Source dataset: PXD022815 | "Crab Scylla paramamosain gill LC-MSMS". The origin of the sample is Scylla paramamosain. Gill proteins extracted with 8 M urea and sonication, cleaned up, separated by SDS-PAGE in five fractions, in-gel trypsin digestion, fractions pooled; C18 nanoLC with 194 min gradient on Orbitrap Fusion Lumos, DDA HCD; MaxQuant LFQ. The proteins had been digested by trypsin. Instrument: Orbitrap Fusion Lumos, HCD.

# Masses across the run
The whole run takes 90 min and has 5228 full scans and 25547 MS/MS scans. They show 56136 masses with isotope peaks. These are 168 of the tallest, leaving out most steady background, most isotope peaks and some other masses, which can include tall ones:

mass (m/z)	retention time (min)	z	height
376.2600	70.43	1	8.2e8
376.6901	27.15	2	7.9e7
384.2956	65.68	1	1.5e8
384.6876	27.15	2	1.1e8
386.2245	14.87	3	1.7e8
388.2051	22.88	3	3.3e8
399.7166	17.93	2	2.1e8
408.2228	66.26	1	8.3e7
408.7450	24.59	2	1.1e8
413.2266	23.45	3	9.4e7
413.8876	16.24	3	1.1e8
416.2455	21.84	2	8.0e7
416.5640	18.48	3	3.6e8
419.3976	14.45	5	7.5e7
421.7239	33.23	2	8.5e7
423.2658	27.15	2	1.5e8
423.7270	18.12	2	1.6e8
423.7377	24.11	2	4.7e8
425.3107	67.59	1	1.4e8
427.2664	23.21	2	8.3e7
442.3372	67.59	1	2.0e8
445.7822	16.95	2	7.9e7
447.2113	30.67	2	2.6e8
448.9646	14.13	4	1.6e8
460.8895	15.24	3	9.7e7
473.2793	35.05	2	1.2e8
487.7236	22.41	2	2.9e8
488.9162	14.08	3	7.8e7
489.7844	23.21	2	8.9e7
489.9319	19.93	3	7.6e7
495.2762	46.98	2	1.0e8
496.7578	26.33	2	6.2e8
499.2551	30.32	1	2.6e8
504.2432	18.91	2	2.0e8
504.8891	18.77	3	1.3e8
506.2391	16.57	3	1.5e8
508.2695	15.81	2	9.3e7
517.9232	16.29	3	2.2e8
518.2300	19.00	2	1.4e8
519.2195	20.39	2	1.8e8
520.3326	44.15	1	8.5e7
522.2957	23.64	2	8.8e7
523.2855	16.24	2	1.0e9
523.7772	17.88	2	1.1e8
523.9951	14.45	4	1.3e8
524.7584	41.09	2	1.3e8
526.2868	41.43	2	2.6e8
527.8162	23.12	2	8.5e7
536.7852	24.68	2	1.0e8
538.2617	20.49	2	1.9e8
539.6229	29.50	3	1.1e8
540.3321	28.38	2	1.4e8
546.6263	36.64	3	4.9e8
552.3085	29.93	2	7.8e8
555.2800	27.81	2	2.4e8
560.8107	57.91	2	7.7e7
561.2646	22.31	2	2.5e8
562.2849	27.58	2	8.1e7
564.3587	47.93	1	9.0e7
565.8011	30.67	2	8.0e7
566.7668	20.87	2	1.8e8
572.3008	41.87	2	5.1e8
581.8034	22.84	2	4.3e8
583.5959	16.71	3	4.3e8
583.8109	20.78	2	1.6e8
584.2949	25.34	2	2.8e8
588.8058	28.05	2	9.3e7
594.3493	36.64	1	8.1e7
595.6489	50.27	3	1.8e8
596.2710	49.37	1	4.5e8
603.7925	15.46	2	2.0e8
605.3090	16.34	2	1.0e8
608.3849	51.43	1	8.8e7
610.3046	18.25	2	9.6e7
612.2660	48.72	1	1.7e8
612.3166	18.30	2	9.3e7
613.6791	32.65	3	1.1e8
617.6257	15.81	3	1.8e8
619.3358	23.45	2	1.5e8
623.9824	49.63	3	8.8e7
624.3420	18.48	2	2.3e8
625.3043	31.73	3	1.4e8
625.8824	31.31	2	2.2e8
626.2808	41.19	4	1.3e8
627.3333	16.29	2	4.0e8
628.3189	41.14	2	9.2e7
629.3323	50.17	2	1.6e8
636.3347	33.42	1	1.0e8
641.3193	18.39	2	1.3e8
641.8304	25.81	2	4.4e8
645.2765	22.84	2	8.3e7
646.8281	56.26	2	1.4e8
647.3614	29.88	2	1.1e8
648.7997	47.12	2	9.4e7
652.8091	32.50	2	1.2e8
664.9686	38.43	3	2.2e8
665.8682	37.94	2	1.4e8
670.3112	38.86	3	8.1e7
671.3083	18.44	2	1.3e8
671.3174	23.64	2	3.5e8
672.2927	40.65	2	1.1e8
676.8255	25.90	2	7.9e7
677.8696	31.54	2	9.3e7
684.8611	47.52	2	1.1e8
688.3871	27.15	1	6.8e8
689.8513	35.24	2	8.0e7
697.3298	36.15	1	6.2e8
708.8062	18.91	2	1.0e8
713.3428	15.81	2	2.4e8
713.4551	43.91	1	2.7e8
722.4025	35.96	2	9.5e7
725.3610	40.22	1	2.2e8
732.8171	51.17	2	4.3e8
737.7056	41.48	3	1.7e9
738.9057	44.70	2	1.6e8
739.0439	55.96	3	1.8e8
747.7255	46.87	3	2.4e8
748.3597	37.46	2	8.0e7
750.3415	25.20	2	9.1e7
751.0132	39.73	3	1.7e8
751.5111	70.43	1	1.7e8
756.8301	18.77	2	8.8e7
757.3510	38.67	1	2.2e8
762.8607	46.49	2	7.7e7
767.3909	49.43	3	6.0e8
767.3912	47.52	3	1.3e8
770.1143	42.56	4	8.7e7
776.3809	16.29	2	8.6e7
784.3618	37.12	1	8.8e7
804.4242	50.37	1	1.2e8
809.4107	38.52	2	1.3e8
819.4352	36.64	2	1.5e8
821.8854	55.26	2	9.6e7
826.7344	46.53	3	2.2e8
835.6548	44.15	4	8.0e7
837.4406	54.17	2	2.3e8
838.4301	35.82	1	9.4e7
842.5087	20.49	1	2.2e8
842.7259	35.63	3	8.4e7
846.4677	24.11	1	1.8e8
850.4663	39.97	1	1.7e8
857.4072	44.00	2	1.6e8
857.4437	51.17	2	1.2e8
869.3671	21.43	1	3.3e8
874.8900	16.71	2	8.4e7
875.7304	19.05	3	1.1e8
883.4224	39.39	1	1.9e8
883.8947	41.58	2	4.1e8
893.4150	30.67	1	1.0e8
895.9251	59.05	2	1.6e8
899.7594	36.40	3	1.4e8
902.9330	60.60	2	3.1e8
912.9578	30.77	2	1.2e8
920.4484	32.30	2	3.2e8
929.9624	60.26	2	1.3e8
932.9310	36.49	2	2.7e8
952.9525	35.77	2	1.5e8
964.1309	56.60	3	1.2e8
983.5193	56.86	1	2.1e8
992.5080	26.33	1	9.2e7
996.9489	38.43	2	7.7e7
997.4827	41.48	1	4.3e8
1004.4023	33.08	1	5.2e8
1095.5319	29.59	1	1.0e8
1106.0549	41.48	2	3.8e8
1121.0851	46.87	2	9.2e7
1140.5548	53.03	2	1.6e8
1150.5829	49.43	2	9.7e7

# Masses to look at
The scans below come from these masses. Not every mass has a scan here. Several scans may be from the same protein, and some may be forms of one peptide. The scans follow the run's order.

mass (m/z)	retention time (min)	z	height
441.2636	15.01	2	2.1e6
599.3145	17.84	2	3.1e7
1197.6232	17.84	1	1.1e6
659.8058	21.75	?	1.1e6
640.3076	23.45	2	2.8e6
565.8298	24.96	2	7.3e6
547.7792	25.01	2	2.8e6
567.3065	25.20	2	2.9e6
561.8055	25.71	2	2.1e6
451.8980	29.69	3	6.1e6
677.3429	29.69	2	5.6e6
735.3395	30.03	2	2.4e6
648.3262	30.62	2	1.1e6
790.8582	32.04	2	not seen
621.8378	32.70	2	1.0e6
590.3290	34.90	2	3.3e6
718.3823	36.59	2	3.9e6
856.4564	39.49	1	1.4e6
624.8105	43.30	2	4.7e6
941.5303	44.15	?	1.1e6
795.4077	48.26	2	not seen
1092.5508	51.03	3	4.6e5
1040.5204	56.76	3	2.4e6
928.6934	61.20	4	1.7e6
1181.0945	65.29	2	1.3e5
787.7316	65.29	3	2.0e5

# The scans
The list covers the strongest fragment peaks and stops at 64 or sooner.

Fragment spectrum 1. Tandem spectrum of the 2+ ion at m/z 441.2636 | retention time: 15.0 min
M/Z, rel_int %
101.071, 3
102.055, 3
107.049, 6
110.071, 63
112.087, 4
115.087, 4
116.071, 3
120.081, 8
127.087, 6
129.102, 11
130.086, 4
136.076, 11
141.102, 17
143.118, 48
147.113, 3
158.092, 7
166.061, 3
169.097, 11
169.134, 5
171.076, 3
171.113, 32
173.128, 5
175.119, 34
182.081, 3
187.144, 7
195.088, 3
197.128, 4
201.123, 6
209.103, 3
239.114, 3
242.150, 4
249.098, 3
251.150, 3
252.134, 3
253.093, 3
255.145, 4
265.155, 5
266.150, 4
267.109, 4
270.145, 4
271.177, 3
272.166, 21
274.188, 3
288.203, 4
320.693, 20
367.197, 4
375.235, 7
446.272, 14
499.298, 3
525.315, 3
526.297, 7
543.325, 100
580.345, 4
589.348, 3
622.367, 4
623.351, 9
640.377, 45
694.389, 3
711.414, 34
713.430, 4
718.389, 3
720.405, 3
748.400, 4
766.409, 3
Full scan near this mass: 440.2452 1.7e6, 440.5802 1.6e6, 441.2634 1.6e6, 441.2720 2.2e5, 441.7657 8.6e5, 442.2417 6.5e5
Marked peaks:
175.119 → y(1) +R
274.188 → y(2) +V
375.235 → y(3) +T
446.272 → y(4) +A
543.325 → y(5) +P
272.166 → y(5)^2
640.377 → y(6) +P
320.693 → y(6)^2
711.414 → y(7) +A
171.113 → b(2) +AV
242.150 → b(3) +A
158.092 → y(1)-17
525.315 → y(5)-18
526.297 → y(5)-17
622.367 → y(6)-18
623.351 → y(6)-17
694.389 → y(7)-17
143.118 → a(2)
141.102 → AP-28 internal
169.097 → AP internal
173.128 → TV-28 internal
201.123 → TV internal
252.134 → PAT-18 internal
266.150 → APP internal
270.145 → PAT internal
367.197 → PPAT internal
112.087 → immonium R-17
Proposed peptides:
1. AVAPPATVR [99%]

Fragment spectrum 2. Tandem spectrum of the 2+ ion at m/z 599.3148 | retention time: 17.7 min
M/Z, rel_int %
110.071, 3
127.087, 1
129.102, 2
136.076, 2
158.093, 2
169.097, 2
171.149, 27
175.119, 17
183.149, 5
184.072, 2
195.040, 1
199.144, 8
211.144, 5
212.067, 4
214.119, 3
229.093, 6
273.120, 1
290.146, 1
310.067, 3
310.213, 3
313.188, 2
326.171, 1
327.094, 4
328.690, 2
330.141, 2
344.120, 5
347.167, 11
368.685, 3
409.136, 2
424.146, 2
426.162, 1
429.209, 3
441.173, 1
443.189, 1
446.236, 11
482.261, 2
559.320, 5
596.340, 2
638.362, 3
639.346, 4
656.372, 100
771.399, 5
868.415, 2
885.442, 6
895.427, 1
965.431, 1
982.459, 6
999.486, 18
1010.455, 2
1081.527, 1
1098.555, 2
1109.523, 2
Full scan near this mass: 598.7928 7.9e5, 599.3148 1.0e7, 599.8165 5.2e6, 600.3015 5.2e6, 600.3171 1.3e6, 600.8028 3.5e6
Marked peaks:
175.119 → y(1) +R
290.146 → y(2) +D
347.167 → y(3) +G
446.236 → y(4) +V
559.320 → y(5) +I
656.372 → y(6) +P
328.690 → y(6)^2
771.399 → y(7) +D
885.442 → y(8) +N
999.486 → y(9) +N
1098.555 → y(10) +V
199.144 → b(2) +VV
313.188 → b(3) +N
158.093 → y(1)-17
273.120 → y(2)-17
330.141 → y(3)-17
429.209 → y(4)-17
638.362 → y(6)-18
639.346 → y(6)-17
868.415 → y(8)-17
982.459 → y(9)-17
1081.527 → y(10)-17
171.149 → a(2)
183.149 → PI-28 internal
211.144 → PI internal
214.119 → VN internal
229.093 → NN internal
310.213 → PIV internal
326.171 → DPI internal
344.120 → NND internal
441.173 → NNDP internal
443.189 → VNND internal
482.261 → PIVGD internal
Proposed peptides:
1. VVNNDPIVGDR [99%]

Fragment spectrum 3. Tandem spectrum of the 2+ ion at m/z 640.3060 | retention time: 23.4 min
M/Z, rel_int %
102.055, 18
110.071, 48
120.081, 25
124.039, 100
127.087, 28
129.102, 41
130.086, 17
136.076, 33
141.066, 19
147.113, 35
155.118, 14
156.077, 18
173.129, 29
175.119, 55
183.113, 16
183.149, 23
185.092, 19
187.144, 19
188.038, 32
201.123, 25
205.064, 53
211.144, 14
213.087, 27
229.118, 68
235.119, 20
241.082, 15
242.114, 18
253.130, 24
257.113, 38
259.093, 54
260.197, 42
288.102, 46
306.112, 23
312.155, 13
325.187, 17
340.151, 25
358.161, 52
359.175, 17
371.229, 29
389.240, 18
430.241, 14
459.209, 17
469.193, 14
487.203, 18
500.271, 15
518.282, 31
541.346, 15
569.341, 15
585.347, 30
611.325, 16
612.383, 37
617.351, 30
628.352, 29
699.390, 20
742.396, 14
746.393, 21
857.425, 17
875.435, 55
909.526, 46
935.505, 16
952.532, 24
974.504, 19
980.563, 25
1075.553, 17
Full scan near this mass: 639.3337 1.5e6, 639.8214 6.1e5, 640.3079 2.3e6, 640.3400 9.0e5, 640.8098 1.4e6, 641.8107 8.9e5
Marked peaks:
147.113 → y(1) +K
260.197 → y(2) +L
389.240 → y(3) +E
518.282 → y(4) +E
617.351 → y(5) +V
746.393 → y(6) +E
875.435 → y(7) +E
974.504 → y(8) +V
1075.553 → y(9) +T
205.064 → b(2) +GM[Oxidation]
306.112 → b(3) +T
129.102 → y(1)-18
130.086 → y(1)-17
371.229 → y(3)-18
500.271 → y(4)-18
857.425 → y(7)-18
141.066 → b(2)-64
242.114 → b(3)-64
288.102 → b(3)-18
340.151 → VEE-18 internal
358.161 → VEE internal
459.209 → TVEE internal
487.203 → EEVE internal
102.055 → immonium E
Proposed peptides:
1. GM[Oxidation]TVEEVEELK [99%]

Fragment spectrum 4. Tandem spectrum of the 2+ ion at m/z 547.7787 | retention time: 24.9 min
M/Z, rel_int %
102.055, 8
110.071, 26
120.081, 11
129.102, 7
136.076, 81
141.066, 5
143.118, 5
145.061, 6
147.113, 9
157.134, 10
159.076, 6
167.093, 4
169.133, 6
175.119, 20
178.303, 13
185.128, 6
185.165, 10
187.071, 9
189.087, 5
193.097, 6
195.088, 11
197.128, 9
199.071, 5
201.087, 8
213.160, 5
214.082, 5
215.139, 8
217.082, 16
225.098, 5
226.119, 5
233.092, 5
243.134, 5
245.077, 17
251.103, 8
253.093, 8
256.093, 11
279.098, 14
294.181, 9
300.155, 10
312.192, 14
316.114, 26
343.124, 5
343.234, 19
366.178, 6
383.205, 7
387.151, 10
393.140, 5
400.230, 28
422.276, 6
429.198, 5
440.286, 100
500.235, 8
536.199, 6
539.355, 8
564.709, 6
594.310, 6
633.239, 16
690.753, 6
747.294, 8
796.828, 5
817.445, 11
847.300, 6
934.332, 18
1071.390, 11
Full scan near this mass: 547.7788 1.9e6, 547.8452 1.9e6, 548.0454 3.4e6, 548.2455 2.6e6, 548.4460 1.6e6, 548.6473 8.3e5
Marked peaks:
147.113 → y(1) +K
343.234 → y(3) +PV
440.286 → y(4) +P
539.355 → y(5) +V
817.445 → y(7) +DY
393.140 → b(4)
129.102 → y(1)-18
422.276 → y(4)-18
294.181 → VPP internal
136.076 → immonium Y
Proposed peptides:
1. GGYDYVPPVK [99%]

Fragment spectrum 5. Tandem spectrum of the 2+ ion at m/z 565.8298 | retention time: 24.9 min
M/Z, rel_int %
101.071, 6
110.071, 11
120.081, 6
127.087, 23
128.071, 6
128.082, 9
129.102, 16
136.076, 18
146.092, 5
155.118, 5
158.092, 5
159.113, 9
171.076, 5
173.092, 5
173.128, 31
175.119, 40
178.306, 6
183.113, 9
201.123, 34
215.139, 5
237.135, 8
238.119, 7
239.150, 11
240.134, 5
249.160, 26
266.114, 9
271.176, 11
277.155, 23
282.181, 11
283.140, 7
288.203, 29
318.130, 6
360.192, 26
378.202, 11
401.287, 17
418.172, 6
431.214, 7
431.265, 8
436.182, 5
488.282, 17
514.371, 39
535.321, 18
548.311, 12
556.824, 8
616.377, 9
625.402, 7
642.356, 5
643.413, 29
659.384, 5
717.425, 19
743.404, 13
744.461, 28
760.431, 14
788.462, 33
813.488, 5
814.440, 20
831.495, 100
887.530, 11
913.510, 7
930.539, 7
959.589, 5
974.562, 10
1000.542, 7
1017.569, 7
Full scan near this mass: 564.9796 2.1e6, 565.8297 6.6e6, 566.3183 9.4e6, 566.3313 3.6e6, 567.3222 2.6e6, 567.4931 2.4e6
Marked peaks:
175.119 → y(1) +R
288.203 → y(2) +L
488.282 → y(4) +AE
659.384 → y(5) +K[Carbamyl]
760.431 → y(6) +T
930.539 → y(8) +VA
1017.569 → y(9) +S
201.123 → b(2) +LS
158.092 → y(1)-17
271.176 → y(2)-17
642.356 → y(5)-17
743.404 → y(6)-17
814.440 → y(7)-17
913.510 → y(8)-17
1000.542 → y(9)-17
183.113 → b(2)-18
282.181 → b(3)-18
173.128 → a(2)
556.824 → precursor-18^2
Proposed peptides:
1. LSVATK[Carbamyl]AELR [90%]

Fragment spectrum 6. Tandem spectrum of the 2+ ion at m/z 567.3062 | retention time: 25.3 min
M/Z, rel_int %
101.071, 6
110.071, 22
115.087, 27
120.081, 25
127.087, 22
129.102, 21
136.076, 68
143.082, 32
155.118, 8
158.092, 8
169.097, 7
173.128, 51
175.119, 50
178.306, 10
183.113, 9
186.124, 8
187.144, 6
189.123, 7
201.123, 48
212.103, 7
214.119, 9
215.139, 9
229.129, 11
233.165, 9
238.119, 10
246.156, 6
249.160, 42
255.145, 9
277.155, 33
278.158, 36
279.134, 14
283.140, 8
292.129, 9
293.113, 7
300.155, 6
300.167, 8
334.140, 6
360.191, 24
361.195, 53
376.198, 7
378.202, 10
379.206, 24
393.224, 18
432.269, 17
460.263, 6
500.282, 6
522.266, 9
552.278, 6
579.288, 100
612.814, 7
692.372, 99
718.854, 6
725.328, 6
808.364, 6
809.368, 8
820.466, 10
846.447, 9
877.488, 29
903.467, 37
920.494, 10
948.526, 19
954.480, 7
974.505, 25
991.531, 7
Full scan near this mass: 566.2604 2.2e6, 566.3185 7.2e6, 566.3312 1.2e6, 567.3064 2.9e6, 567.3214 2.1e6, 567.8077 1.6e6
Marked peaks:
175.119 → y(1) +R
246.156 → y(2) +A
393.224 → y(3) +F
522.266 → y(4) +E
579.288 → y(5) +G
692.372 → y(6) +L
920.494 → y(8) +GK[Carbamyl]
991.531 → y(9) +A
143.082 → b(2) +AA
214.119 → b(3) +A
158.092 → y(1)-17
229.129 → y(2)-17
376.198 → y(3)-17
846.447 → y(7)-17
903.467 → y(8)-17
974.505 → y(9)-17
115.087 → a(2)
186.124 → a(3)
300.155 → LGE internal
300.167 → AGK[Carbamyl] internal
334.140 → GEF internal
120.081 → immonium F
Proposed peptides:
1. AAAGK[Carbamyl]LGEFAR [85%]
2. other [15%]

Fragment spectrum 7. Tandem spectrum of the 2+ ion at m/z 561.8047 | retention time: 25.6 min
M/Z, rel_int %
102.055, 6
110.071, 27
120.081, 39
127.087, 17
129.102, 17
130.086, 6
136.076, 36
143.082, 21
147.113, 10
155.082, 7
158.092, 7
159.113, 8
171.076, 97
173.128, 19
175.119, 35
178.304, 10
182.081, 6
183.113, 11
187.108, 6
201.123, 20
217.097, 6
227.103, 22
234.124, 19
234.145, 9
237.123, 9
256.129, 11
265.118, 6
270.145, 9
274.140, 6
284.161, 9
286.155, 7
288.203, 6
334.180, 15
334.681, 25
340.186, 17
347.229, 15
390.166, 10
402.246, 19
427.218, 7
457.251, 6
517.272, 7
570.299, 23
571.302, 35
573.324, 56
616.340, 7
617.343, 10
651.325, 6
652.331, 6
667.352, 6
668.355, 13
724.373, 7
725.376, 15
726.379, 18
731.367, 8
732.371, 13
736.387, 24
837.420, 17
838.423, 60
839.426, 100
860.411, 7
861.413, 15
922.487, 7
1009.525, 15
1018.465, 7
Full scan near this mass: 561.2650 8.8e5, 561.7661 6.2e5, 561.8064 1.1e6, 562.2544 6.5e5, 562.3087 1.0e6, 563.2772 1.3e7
Marked peaks:
147.113 → y(1) +K
234.145 → y(2) +S
347.229 → y(3) +L
573.324 → y(5) +PE
736.387 → y(6) +Y
922.487 → y(8) +SV
1009.525 → y(9) +S
201.123 → b(2) +IS
129.102 → y(1)-18
130.086 → y(1)-17
183.113 → b(2)-18
270.145 → b(3)-18
173.128 → a(2)
256.129 → SSV-18 internal
274.140 → SSV internal
340.186 → PEL internal
390.166 → YPE internal
427.218 → PELS internal
102.055 → immonium E
136.076 → immonium Y
Proposed peptides:
1. ISSVYPELSK [99%]

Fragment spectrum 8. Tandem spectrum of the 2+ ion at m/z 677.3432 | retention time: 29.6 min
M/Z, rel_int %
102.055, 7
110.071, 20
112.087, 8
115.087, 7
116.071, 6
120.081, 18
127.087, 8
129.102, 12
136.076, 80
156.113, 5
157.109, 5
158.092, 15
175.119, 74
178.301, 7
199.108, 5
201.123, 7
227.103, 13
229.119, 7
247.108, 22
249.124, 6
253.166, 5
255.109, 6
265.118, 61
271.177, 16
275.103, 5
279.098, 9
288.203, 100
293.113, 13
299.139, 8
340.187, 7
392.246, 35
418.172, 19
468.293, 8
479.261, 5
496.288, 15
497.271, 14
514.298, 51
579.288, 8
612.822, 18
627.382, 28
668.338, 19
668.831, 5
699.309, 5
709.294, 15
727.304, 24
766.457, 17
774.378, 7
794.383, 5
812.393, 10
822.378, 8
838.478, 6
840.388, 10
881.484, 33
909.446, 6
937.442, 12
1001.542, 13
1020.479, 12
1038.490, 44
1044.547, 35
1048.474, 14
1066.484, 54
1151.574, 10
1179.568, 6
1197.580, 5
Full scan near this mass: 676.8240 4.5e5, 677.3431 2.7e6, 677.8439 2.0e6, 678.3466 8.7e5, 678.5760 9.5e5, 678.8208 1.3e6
Marked peaks:
175.119 → y(1) +R
288.203 → y(2) +L
514.298 → y(4) +PE
627.382 → y(5) +L
392.246 → y(6)^2 +R
612.822 → y(9)^2 +YYD
293.113 → b(2) +EY
727.304 → b(5) +YDR
840.388 → b(6) +L
937.442 → b(7) +P
1066.484 → b(8) +E
1179.568 → b(9) +L
157.109 → y(1)-18
158.092 → y(1)-17
271.177 → y(2)-17
496.288 → y(4)-18
497.271 → y(4)-17
766.457 → y(6)-17
881.484 → y(7)-17
1044.547 → y(8)-17
275.103 → b(2)-18
709.294 → b(5)-18
822.378 → b(6)-18
1048.474 → b(8)-18
102.055 → a(1)
265.118 → a(2)
699.309 → a(5)
812.393 → a(6)
909.446 → a(7)
1038.490 → a(8)
1151.574 → a(9)
668.338 → precursor-18^2
668.831 → precursor-17^2
199.108 → PE-28 internal
227.103 → PE internal
279.098 → YD internal
340.187 → LPE internal
112.087 → immonium R-17
136.076 → immonium Y
Proposed peptides:
1. EYYDRLPELR [85%]
2. EYYDRIPELR [15%]

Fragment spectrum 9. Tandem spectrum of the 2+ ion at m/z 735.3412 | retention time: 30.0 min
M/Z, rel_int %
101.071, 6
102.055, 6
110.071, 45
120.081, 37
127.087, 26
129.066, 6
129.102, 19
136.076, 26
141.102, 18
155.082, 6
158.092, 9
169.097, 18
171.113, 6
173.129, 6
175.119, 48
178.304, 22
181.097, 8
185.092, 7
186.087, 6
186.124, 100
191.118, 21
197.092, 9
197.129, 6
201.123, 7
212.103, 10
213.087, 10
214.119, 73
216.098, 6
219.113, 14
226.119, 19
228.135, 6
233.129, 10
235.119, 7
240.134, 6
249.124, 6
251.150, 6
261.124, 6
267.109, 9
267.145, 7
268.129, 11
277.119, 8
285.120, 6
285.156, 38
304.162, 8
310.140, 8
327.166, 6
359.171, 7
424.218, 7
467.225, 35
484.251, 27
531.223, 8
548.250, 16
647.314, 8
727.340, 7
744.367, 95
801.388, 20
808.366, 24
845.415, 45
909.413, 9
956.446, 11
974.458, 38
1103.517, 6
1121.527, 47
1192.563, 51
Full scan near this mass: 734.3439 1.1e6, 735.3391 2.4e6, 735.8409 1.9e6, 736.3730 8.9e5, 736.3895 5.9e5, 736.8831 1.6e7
Marked peaks:
175.119 → y(1) +R
304.162 → y(2) +E
548.250 → y(4) +PM[Oxidation]
808.366 → y(6) +PY
909.413 → y(7) +T
214.119 → b(2) +NV
285.156 → b(3) +A
158.092 → y(1)-17
484.251 → y(4)-64
531.223 → y(4)-17
647.314 → y(5)-64
744.367 → y(6)-64
845.415 → y(7)-64
974.458 → y(8)-64
1121.527 → y(9)-64
1192.563 → y(10)-64
197.092 → b(2)-17
267.145 → b(3)-18
268.129 → b(3)-17
186.124 → a(2)
102.055 → immonium E
120.081 → immonium F
136.076 → immonium Y
Proposed peptides:
1. NVAFETPYPM[Oxidation]ER [99%]

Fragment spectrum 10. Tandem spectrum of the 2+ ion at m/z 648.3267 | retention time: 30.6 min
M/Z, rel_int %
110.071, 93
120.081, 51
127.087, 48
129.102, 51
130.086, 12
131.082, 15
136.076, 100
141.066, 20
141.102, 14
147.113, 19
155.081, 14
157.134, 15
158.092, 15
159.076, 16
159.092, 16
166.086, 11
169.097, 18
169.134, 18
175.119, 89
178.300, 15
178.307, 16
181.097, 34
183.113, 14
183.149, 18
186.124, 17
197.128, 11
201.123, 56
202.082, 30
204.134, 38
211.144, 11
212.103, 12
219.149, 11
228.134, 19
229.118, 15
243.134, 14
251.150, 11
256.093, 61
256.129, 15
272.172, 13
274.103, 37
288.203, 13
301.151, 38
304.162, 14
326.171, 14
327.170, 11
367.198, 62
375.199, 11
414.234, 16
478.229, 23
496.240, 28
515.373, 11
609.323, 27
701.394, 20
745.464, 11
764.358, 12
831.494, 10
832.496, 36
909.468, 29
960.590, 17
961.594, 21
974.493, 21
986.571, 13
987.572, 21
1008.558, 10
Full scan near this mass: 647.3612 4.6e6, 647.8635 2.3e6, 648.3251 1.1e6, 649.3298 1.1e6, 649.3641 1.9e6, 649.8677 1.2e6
Marked peaks:
147.113 → y(1) +K
204.134 → y(2) +G
367.198 → y(3) +Y
496.240 → y(4) +E
609.323 → y(5) +I
909.468 → y(8) +SNV
159.076 → b(2) +AS
274.103 → b(3) +D
129.102 → y(1)-18
130.086 → y(1)-17
186.124 → y(2)-18
478.229 → y(4)-18
141.066 → b(2)-18
256.093 → b(3)-18
131.082 → a(2)
301.151 → SNV internal
414.234 → ISNV internal
136.076 → immonium Y
Proposed peptides:
1. ASDISNVIEYGK [99%]

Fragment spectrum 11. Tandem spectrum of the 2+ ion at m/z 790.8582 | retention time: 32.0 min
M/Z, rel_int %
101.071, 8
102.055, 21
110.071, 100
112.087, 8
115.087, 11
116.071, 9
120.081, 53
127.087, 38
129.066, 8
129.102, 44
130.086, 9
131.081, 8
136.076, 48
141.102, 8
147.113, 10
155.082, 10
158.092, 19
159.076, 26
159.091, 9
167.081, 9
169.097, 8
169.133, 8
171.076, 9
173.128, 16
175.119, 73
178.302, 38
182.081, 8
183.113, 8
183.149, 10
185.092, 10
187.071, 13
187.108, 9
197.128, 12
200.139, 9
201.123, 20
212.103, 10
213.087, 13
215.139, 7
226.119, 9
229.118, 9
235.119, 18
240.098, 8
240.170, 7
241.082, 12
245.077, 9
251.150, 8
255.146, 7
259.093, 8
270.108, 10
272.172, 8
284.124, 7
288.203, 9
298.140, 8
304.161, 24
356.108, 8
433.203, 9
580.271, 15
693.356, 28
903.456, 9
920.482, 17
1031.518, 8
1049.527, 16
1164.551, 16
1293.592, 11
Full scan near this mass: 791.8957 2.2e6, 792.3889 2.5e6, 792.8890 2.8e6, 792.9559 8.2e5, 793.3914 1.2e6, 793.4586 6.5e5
Marked peaks:
175.119 → y(1) +R
304.161 → y(2) +E
433.203 → y(3) +E
580.271 → y(4) +F
693.356 → y(5) +L
920.482 → y(7) +QV
1049.527 → y(8) +E
1164.551 → y(9) +D
1293.592 → y(10) +E
159.076 → b(2) +TG
158.092 → y(1)-17
903.456 → y(7)-17
1031.518 → y(8)-18
270.108 → b(3)-18
131.081 → a(2)
101.071 → immonium Q
102.055 → immonium E
112.087 → immonium R-17
120.081 → immonium F
Proposed peptides:
1. TGEEDEQVLFEER [99%]

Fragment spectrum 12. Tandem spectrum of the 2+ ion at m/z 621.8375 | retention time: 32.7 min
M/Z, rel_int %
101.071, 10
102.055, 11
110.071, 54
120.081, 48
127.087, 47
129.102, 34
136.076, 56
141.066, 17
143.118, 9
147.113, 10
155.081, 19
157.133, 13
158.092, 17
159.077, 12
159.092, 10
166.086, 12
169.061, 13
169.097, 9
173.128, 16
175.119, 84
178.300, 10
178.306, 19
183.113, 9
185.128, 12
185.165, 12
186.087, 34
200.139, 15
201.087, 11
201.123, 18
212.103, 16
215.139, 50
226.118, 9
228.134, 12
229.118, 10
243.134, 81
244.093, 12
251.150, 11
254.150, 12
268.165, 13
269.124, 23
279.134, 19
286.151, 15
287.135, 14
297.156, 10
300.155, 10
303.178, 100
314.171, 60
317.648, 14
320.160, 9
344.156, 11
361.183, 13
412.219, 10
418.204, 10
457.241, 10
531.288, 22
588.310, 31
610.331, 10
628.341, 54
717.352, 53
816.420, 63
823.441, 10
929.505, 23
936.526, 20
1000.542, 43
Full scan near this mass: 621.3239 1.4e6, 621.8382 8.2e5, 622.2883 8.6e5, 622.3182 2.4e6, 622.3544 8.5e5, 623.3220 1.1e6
Marked peaks:
175.119 → y(1) +R
303.178 → y(2) +Q
418.204 → y(3) +D
588.310 → y(5) +AV
717.352 → y(6) +E
816.420 → y(7) +V
929.505 → y(8) +L
1000.542 → y(9) +A
243.134 → b(2) +LE
314.171 → b(3) +A
158.092 → y(1)-17
286.151 → y(2)-17
215.139 → a(2)
157.133 → AL-28 internal
185.128 → AL internal
201.087 → EA internal
201.123 → VE-28 internal
229.118 → VE internal
244.093 → DQ internal
300.155 → VEA internal
101.071 → immonium Q
102.055 → immonium E
Proposed peptides:
1. LEALVEAVDQR [99%]

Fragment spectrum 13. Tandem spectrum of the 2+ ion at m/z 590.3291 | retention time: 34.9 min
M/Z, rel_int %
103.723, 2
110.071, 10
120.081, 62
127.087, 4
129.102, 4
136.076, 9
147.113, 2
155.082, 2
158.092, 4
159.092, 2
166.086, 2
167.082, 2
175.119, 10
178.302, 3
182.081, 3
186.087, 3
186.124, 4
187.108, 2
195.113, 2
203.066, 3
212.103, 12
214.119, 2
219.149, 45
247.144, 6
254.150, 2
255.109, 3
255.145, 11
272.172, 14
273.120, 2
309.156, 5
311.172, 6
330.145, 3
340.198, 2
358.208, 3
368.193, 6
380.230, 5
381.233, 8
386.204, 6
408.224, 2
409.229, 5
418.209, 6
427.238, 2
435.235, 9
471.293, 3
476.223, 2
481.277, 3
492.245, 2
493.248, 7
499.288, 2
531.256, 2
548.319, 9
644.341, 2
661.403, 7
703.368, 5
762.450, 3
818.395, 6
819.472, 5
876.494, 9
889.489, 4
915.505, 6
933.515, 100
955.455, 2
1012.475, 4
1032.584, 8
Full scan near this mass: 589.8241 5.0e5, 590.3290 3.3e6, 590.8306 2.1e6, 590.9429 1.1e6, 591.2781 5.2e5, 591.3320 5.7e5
Marked peaks:
175.119 → y(1) +R
272.172 → y(2) +P
435.235 → y(3) +Y
548.319 → y(4) +I
661.403 → y(5) +L
762.450 → y(6) +T
819.472 → y(7) +G
876.494 → y(8) +G
933.515 → y(9) +G
1032.584 → y(10) +V
247.144 → b(2) +FV
418.209 → b(5) +GGG
158.092 → y(1)-17
255.145 → y(2)-17
915.505 → y(9)-18
219.149 → a(2)
214.119 → VGG internal
273.120 → GGGT internal
120.081 → immonium F
136.076 → immonium Y
Proposed peptides:
1. FVGGGTLIYPR [99%]

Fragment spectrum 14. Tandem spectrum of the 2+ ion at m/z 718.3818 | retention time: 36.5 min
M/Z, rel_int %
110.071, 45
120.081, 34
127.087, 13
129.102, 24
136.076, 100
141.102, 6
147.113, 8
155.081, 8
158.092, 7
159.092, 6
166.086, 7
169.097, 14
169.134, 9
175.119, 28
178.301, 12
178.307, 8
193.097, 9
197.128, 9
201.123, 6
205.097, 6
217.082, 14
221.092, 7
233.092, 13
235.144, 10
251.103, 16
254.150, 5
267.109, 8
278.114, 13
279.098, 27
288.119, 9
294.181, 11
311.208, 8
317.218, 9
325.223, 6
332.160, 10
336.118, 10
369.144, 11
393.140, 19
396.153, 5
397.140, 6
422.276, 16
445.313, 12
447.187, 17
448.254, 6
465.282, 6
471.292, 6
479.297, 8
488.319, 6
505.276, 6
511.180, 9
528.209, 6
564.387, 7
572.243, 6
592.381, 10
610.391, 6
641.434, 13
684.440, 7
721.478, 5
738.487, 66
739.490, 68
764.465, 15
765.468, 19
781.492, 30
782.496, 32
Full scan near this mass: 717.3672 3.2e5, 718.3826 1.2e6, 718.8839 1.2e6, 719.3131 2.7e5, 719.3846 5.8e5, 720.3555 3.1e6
Compared with scan 4, this peptide measures about 341.21 Da heavier. The peaks in common include scan 4's b(4) and y(1). Moved by the same mass: that scan's y(3) to 684.440 (y(6) here), y(4) to 781.492 (y(7) here).
Marked peaks:
147.113 → y(1) +K
317.218 → y(3) +GI
488.319 → y(4) +K[Carbamyl]
684.440 → y(6) +PV
781.492 → y(7) +P
278.114 → b(3) +GGY
393.140 → b(4) +D
129.102 → y(1)-18
471.292 → y(4)-17
764.465 → y(7)-17
294.181 → VPP internal
336.118 → GYD internal
465.282 → PPVK[Carbamyl] internal
136.076 → immonium Y
Proposed peptides:
1. GGYDYVPPVK[Carbamyl]GIK [75%]
2. other [25%]

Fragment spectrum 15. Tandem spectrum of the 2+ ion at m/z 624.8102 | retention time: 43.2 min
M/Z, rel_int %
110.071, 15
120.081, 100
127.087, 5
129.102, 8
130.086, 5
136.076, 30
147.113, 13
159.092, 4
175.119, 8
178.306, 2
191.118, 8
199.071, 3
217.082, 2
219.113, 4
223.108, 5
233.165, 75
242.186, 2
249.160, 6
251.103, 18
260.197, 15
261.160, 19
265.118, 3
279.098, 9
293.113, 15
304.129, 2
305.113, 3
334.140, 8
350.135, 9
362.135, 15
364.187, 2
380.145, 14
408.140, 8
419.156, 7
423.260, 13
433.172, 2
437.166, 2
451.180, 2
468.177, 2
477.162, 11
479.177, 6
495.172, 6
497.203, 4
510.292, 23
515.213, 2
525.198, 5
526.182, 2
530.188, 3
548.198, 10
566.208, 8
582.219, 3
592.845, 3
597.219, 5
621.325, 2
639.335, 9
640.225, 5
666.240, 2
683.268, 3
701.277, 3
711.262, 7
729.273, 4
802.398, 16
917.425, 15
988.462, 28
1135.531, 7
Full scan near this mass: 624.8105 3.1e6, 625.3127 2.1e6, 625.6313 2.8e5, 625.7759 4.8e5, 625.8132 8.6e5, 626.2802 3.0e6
Marked peaks:
147.113 → y(1) +K
260.197 → y(2) +I
423.260 → y(3) +Y
510.292 → y(4) +S
639.335 → y(5) +E
802.398 → y(6) +Y
917.425 → y(7) +D
988.462 → y(8) +A
1135.531 → y(9) +F
261.160 → b(2) +LF
129.102 → y(1)-18
130.086 → y(1)-17
242.186 → y(2)-18
621.325 → y(5)-18
233.165 → a(2)
191.118 → FA-28 internal
199.071 → ES-18 internal
217.082 → ES internal
219.113 → FA internal
223.108 → SY-28 internal
251.103 → SY internal
265.118 → YE-28 internal
279.098 → DY internal
293.113 → YE internal
334.140 → FAD internal
350.135 → ADY internal
362.135 → YES-18 internal
364.187 → SYI internal
380.145 → YES internal
408.140 → DYE internal
479.177 → ADYE internal
495.172 → DYES internal
497.203 → FADY internal
120.081 → immonium F
136.076 → immonium Y
Proposed peptides:
1. LFADYESYIK [99%]

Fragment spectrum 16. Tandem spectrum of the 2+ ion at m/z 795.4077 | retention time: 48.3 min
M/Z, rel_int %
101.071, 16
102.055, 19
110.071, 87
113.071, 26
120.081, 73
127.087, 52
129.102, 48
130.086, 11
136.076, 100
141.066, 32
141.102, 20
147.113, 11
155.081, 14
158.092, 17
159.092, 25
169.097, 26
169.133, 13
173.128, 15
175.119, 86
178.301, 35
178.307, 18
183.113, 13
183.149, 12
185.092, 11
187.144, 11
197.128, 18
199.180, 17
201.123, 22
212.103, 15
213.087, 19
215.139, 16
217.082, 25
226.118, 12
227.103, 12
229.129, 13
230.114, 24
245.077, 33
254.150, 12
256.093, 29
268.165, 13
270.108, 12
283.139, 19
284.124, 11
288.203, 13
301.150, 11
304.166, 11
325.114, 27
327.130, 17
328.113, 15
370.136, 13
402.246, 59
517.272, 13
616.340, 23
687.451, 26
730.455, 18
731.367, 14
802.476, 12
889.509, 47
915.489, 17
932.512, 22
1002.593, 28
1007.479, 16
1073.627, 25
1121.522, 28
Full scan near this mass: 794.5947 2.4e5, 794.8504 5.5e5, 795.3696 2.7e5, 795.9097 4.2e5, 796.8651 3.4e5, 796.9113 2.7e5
Marked peaks: no assignments
Proposed peptides: no reliable match

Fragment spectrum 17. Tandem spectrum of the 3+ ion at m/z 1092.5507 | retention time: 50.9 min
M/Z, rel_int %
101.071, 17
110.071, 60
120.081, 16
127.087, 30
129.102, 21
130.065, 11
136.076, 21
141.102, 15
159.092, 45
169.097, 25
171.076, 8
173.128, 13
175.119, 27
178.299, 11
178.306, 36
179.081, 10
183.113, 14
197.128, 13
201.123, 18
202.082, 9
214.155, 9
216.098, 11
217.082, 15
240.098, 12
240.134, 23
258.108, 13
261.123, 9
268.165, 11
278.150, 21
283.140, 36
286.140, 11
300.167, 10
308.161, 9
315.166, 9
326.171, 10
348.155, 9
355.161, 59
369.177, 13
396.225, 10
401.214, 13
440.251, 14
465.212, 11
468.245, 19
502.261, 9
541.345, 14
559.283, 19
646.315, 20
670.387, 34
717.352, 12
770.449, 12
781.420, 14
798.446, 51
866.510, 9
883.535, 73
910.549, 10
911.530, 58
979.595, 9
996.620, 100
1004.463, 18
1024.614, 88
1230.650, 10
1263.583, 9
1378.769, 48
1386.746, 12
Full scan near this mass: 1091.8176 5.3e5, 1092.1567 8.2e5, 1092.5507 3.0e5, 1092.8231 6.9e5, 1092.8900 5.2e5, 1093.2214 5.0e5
Marked peaks:
465.212 → y(4)
541.345 → b(5)
670.387 → b(6) +E
798.446 → b(7) +Q
911.530 → b(8) +I
1024.614 → b(9) +I
1378.769 → b(13)
129.102 → y(1)-18
401.214 → y(4)-64
502.261 → y(5)-64
559.283 → y(6)-64
646.315 → y(7)-64
717.352 → y(8)-64
1004.463 → y(11)-64
1263.583 → y(14)-64
120.081 → b(2)-17^2
781.420 → b(7)-17
770.449 → a(7)
883.535 → a(8)
996.620 → a(9)
216.098 → ASG internal
240.134 → PAA internal
258.108 → AAD internal
355.161 → PAAD internal
468.245 → PAADL internal
101.071 → immonium Q
Proposed peptides:
1. RVTLAEQIIPAADLSEQISTAGTEASGTGNM[Oxidation]K [60%]
2. other [40%]

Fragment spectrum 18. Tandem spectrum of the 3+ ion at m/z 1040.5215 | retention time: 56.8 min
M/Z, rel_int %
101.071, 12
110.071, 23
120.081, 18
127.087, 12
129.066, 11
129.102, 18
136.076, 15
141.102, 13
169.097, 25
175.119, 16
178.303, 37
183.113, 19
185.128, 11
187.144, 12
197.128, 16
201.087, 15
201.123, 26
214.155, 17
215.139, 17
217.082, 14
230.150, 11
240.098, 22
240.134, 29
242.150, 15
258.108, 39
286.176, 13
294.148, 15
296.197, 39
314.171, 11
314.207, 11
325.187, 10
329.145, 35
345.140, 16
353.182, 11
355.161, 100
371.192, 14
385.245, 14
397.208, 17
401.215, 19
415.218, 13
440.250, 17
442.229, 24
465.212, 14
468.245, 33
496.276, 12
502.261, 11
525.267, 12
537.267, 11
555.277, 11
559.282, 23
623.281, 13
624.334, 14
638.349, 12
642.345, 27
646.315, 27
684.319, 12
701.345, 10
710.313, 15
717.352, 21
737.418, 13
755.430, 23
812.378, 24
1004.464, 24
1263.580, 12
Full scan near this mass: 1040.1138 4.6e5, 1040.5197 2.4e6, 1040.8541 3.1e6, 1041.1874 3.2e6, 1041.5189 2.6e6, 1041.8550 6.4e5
Marked peaks:
294.148 → y(2) +M[Oxidation]K
465.212 → y(4) +GN
623.281 → y(6) +GT
710.313 → y(7) +S
201.123 → b(2) +VT
314.207 → b(3) +L
385.245 → b(4) +A
642.345 → b(6) +EQ
755.430 → b(7) +I
129.102 → y(1)-18
230.150 → y(2)-64
401.215 → y(4)-64
502.261 → y(5)-64
559.282 → y(6)-64
646.315 → y(7)-64
717.352 → y(8)-64
1004.464 → y(11)-64
1263.580 → y(14)-64
183.113 → b(2)-18
296.197 → b(3)-18
496.276 → b(5)-18
624.334 → b(6)-18
737.418 → b(7)-18
240.134 → PAA internal
258.108 → AAD internal
286.176 → TLA internal
314.171 → LAE internal
329.145 → AEQ internal
345.140 → SEQ internal
353.182 → EQI-18 internal
355.161 → PAAD internal
371.192 → EQI internal
415.218 → TLAE internal
442.229 → LAEQ internal
468.245 → PAADL internal
555.277 → PAADLS internal
101.071 → immonium Q
Proposed peptides:
1. VTLAEQIIPAADLSEQISTAGTEASGTGNM[Oxidation]K [90%]

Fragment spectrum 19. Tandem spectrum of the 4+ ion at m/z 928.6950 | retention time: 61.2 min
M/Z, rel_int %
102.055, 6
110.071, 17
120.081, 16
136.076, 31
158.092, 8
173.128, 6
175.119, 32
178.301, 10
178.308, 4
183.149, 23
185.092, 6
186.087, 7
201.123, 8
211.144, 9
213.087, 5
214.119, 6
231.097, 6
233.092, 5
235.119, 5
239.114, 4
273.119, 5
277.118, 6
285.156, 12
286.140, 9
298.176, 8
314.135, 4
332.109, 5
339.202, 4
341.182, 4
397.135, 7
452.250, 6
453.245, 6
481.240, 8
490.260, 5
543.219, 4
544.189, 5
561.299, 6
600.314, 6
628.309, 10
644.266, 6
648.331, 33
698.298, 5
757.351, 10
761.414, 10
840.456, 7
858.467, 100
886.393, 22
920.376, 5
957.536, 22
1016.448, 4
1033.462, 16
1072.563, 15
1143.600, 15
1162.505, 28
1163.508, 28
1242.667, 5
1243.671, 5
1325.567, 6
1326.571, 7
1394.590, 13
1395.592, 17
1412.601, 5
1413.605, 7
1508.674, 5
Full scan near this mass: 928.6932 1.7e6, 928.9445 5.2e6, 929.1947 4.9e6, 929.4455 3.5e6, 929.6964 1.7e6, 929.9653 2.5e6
Marked peaks: no assignments
Proposed peptides: not identified

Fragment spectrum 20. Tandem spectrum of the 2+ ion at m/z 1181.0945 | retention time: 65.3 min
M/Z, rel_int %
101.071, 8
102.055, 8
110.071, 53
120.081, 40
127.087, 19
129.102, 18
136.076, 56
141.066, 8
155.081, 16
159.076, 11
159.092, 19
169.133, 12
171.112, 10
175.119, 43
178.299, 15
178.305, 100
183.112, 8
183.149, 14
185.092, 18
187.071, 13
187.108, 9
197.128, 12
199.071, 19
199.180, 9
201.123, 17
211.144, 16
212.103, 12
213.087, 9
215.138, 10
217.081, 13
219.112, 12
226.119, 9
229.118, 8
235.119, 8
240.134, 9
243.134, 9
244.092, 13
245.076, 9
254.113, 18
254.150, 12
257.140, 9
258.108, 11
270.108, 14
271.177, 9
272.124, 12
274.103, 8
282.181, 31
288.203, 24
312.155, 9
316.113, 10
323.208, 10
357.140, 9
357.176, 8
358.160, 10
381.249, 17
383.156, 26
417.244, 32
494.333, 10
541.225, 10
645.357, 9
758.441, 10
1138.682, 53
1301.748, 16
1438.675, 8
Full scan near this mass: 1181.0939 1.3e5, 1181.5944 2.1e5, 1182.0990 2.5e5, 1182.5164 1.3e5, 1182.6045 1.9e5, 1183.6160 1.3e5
Marked peaks:
175.119 → y(1) +R
288.203 → y(2) +L
417.244 → y(3) +E
645.357 → y(5) +ID
758.441 → y(6) +L
1138.682 → y(10)
1301.748 → y(11) +Y
185.092 → b(2) +[Acetyl]-AA
272.124 → b(3) +S
271.177 → y(2)-17
254.113 → b(3)-18
383.156 → b(4)-18
541.225 → b(6)-18
274.103 → SEG internal
282.181 → PIA internal
358.160 → IDE internal
381.249 → PIAV internal
494.333 → PIAVL internal
102.055 → immonium E
136.076 → immonium Y
Proposed peptides:
1. [Acetyl]-AASEGTADDSLYPIAVLIDELR [90%]

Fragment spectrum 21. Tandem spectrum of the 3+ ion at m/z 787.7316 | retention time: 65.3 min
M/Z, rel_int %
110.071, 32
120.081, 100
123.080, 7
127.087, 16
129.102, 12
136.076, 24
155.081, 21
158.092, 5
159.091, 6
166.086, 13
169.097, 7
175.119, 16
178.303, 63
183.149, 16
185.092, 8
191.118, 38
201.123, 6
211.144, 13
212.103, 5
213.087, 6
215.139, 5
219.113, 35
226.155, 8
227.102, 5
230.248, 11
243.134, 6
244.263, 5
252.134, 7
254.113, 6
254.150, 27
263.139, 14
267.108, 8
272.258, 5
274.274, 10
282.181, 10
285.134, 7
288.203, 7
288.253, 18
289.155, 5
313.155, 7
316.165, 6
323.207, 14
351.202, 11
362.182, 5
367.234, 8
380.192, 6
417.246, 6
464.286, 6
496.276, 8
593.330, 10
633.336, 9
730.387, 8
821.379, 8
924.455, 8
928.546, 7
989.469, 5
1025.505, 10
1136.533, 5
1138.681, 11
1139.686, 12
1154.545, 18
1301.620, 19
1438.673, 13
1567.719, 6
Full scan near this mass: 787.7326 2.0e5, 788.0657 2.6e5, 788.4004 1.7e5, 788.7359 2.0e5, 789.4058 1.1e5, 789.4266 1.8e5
Same neutral mass as scan 20, at another charge and at about the same time. Shared peaks include scan 20's b(2), y(1), y(2), y(3) and y(10).
Marked peaks:
175.119 → y(1) +R
288.203 → y(2) +L
417.246 → y(3) +E
928.546 → y(8)
1138.681 → y(10) +PI
185.092 → b(2) +[Acetyl]-AA
158.092 → y(1)-17
254.113 → b(3)-18
136.076 → immonium Y
1139.686 → y(10)+i
Proposed peptides:
1. [Acetyl]-AASEGTADDSLYPIAVLIDELR [90%]

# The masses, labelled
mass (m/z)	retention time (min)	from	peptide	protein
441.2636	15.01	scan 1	AVAPPATVR	Cuticle protein 6 (A0AAW0V197)
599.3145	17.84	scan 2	VVNNDPIVGDR	Alpha-1,4 glucan phosphorylase (A0AAW0SUC6)
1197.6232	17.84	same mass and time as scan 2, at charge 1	VVNNDPIVGDR	Alpha-1,4 glucan phosphorylase (A0AAW0SUC6)
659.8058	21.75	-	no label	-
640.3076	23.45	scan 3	GM[Oxidation]TVEEVEELK	Alpha-1,4 glucan phosphorylase (A0AAW0SUC6)
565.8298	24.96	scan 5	LSVATK[Carbamyl]AELR	Protein phosphatase PP2A regulatory subunit A (A0AAW0T180)
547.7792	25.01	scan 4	GGYDYVPPVK	Beta-lactamase-related domain-containing protein (A0AAW0UQ57)
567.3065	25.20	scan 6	AAAGK[Carbamyl]LGEFAR	Protein phosphatase PP2A regulatory subunit A (A0AAW0T180)
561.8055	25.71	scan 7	ISSVYPELSK	beta-N-acetylhexosaminidase (A0AAW0SHX7)
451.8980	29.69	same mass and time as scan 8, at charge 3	EYYDRLPELR	Alpha-1,4 glucan phosphorylase (A0AAW0SUC6)
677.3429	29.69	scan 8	EYYDRLPELR	Alpha-1,4 glucan phosphorylase (A0AAW0SUC6)
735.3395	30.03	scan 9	NVAFETPYPM[Oxidation]ER	Dolichyl-diphosphooligosaccharide--protein glycosyltransferase subunit 1 (A0AAW0TE59)
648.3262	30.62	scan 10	ASDISNVIEYGK	beta-N-acetylhexosaminidase (A0AAW0SHX7)
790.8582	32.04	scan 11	TGEEDEQVLFEER	Nuclear pore complex protein Nup153 (A0AAW0U8M8)
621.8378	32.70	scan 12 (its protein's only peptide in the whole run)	LEALVEAVDQR	Ecdysteroid-phosphate phosphatase (A0AAW0UNN3) (rests on one peptide)
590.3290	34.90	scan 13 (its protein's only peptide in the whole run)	FVGGGTLIYPR	Peptidase S1 domain-containing protein (A0AAW0TJH3) (rests on one peptide)
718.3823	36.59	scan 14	GGYDYVPPVK[Carbamyl]GIK (uncertain)	Beta-lactamase-related domain-containing protein (A0AAW0UQ57), if the peptide is right
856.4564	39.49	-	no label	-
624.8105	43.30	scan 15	LFADYESYIK	Alpha-1,4 glucan phosphorylase (A0AAW0SUC6)
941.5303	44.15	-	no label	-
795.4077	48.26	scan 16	no label	-
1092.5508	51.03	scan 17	RVTLAEQIIPAADLSEQISTAGTEASGTGNM[Oxidation]K (uncertain)	Alpha-1,4 glucan phosphorylase (A0AAW0SUC6), if the peptide is right
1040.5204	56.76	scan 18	VTLAEQIIPAADLSEQISTAGTEASGTGNM[Oxidation]K	Alpha-1,4 glucan phosphorylase (A0AAW0SUC6)
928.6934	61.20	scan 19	no label	-
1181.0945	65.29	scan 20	[Acetyl]-AASEGTADDSLYPIAVLIDELR	Protein phosphatase PP2A regulatory subunit A (A0AAW0T180)
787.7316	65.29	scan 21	[Acetyl]-AASEGTADDSLYPIAVLIDELR	Protein phosphatase PP2A regulatory subunit A (A0AAW0T180)

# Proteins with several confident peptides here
- Scans 2, 3, 8, 15 and 18: 5 peptides of Alpha-1,4 glucan phosphorylase (O3P69_009645, A0AAW0SUC6). These scans cover residues 630-640, 651-681, 713-723, 731-740 and 774-783 of its 849 residues. Scan 17 may belong here too.
- Scans 5, 6, 20 and 21: 3 peptides of Protein phosphatase PP2A regulatory subunit A (O3P69_008231, A0AAW0T180). These scans cover residues 2-23, 160-169 and 186-196 of its 604 residues.
- Scans 7 and 10: 2 peptides of beta-N-acetylhexosaminidase (O3P69_016133, A0AAW0SHX7). These scans cover residues 216-225 and 237-248 of its 533 residues.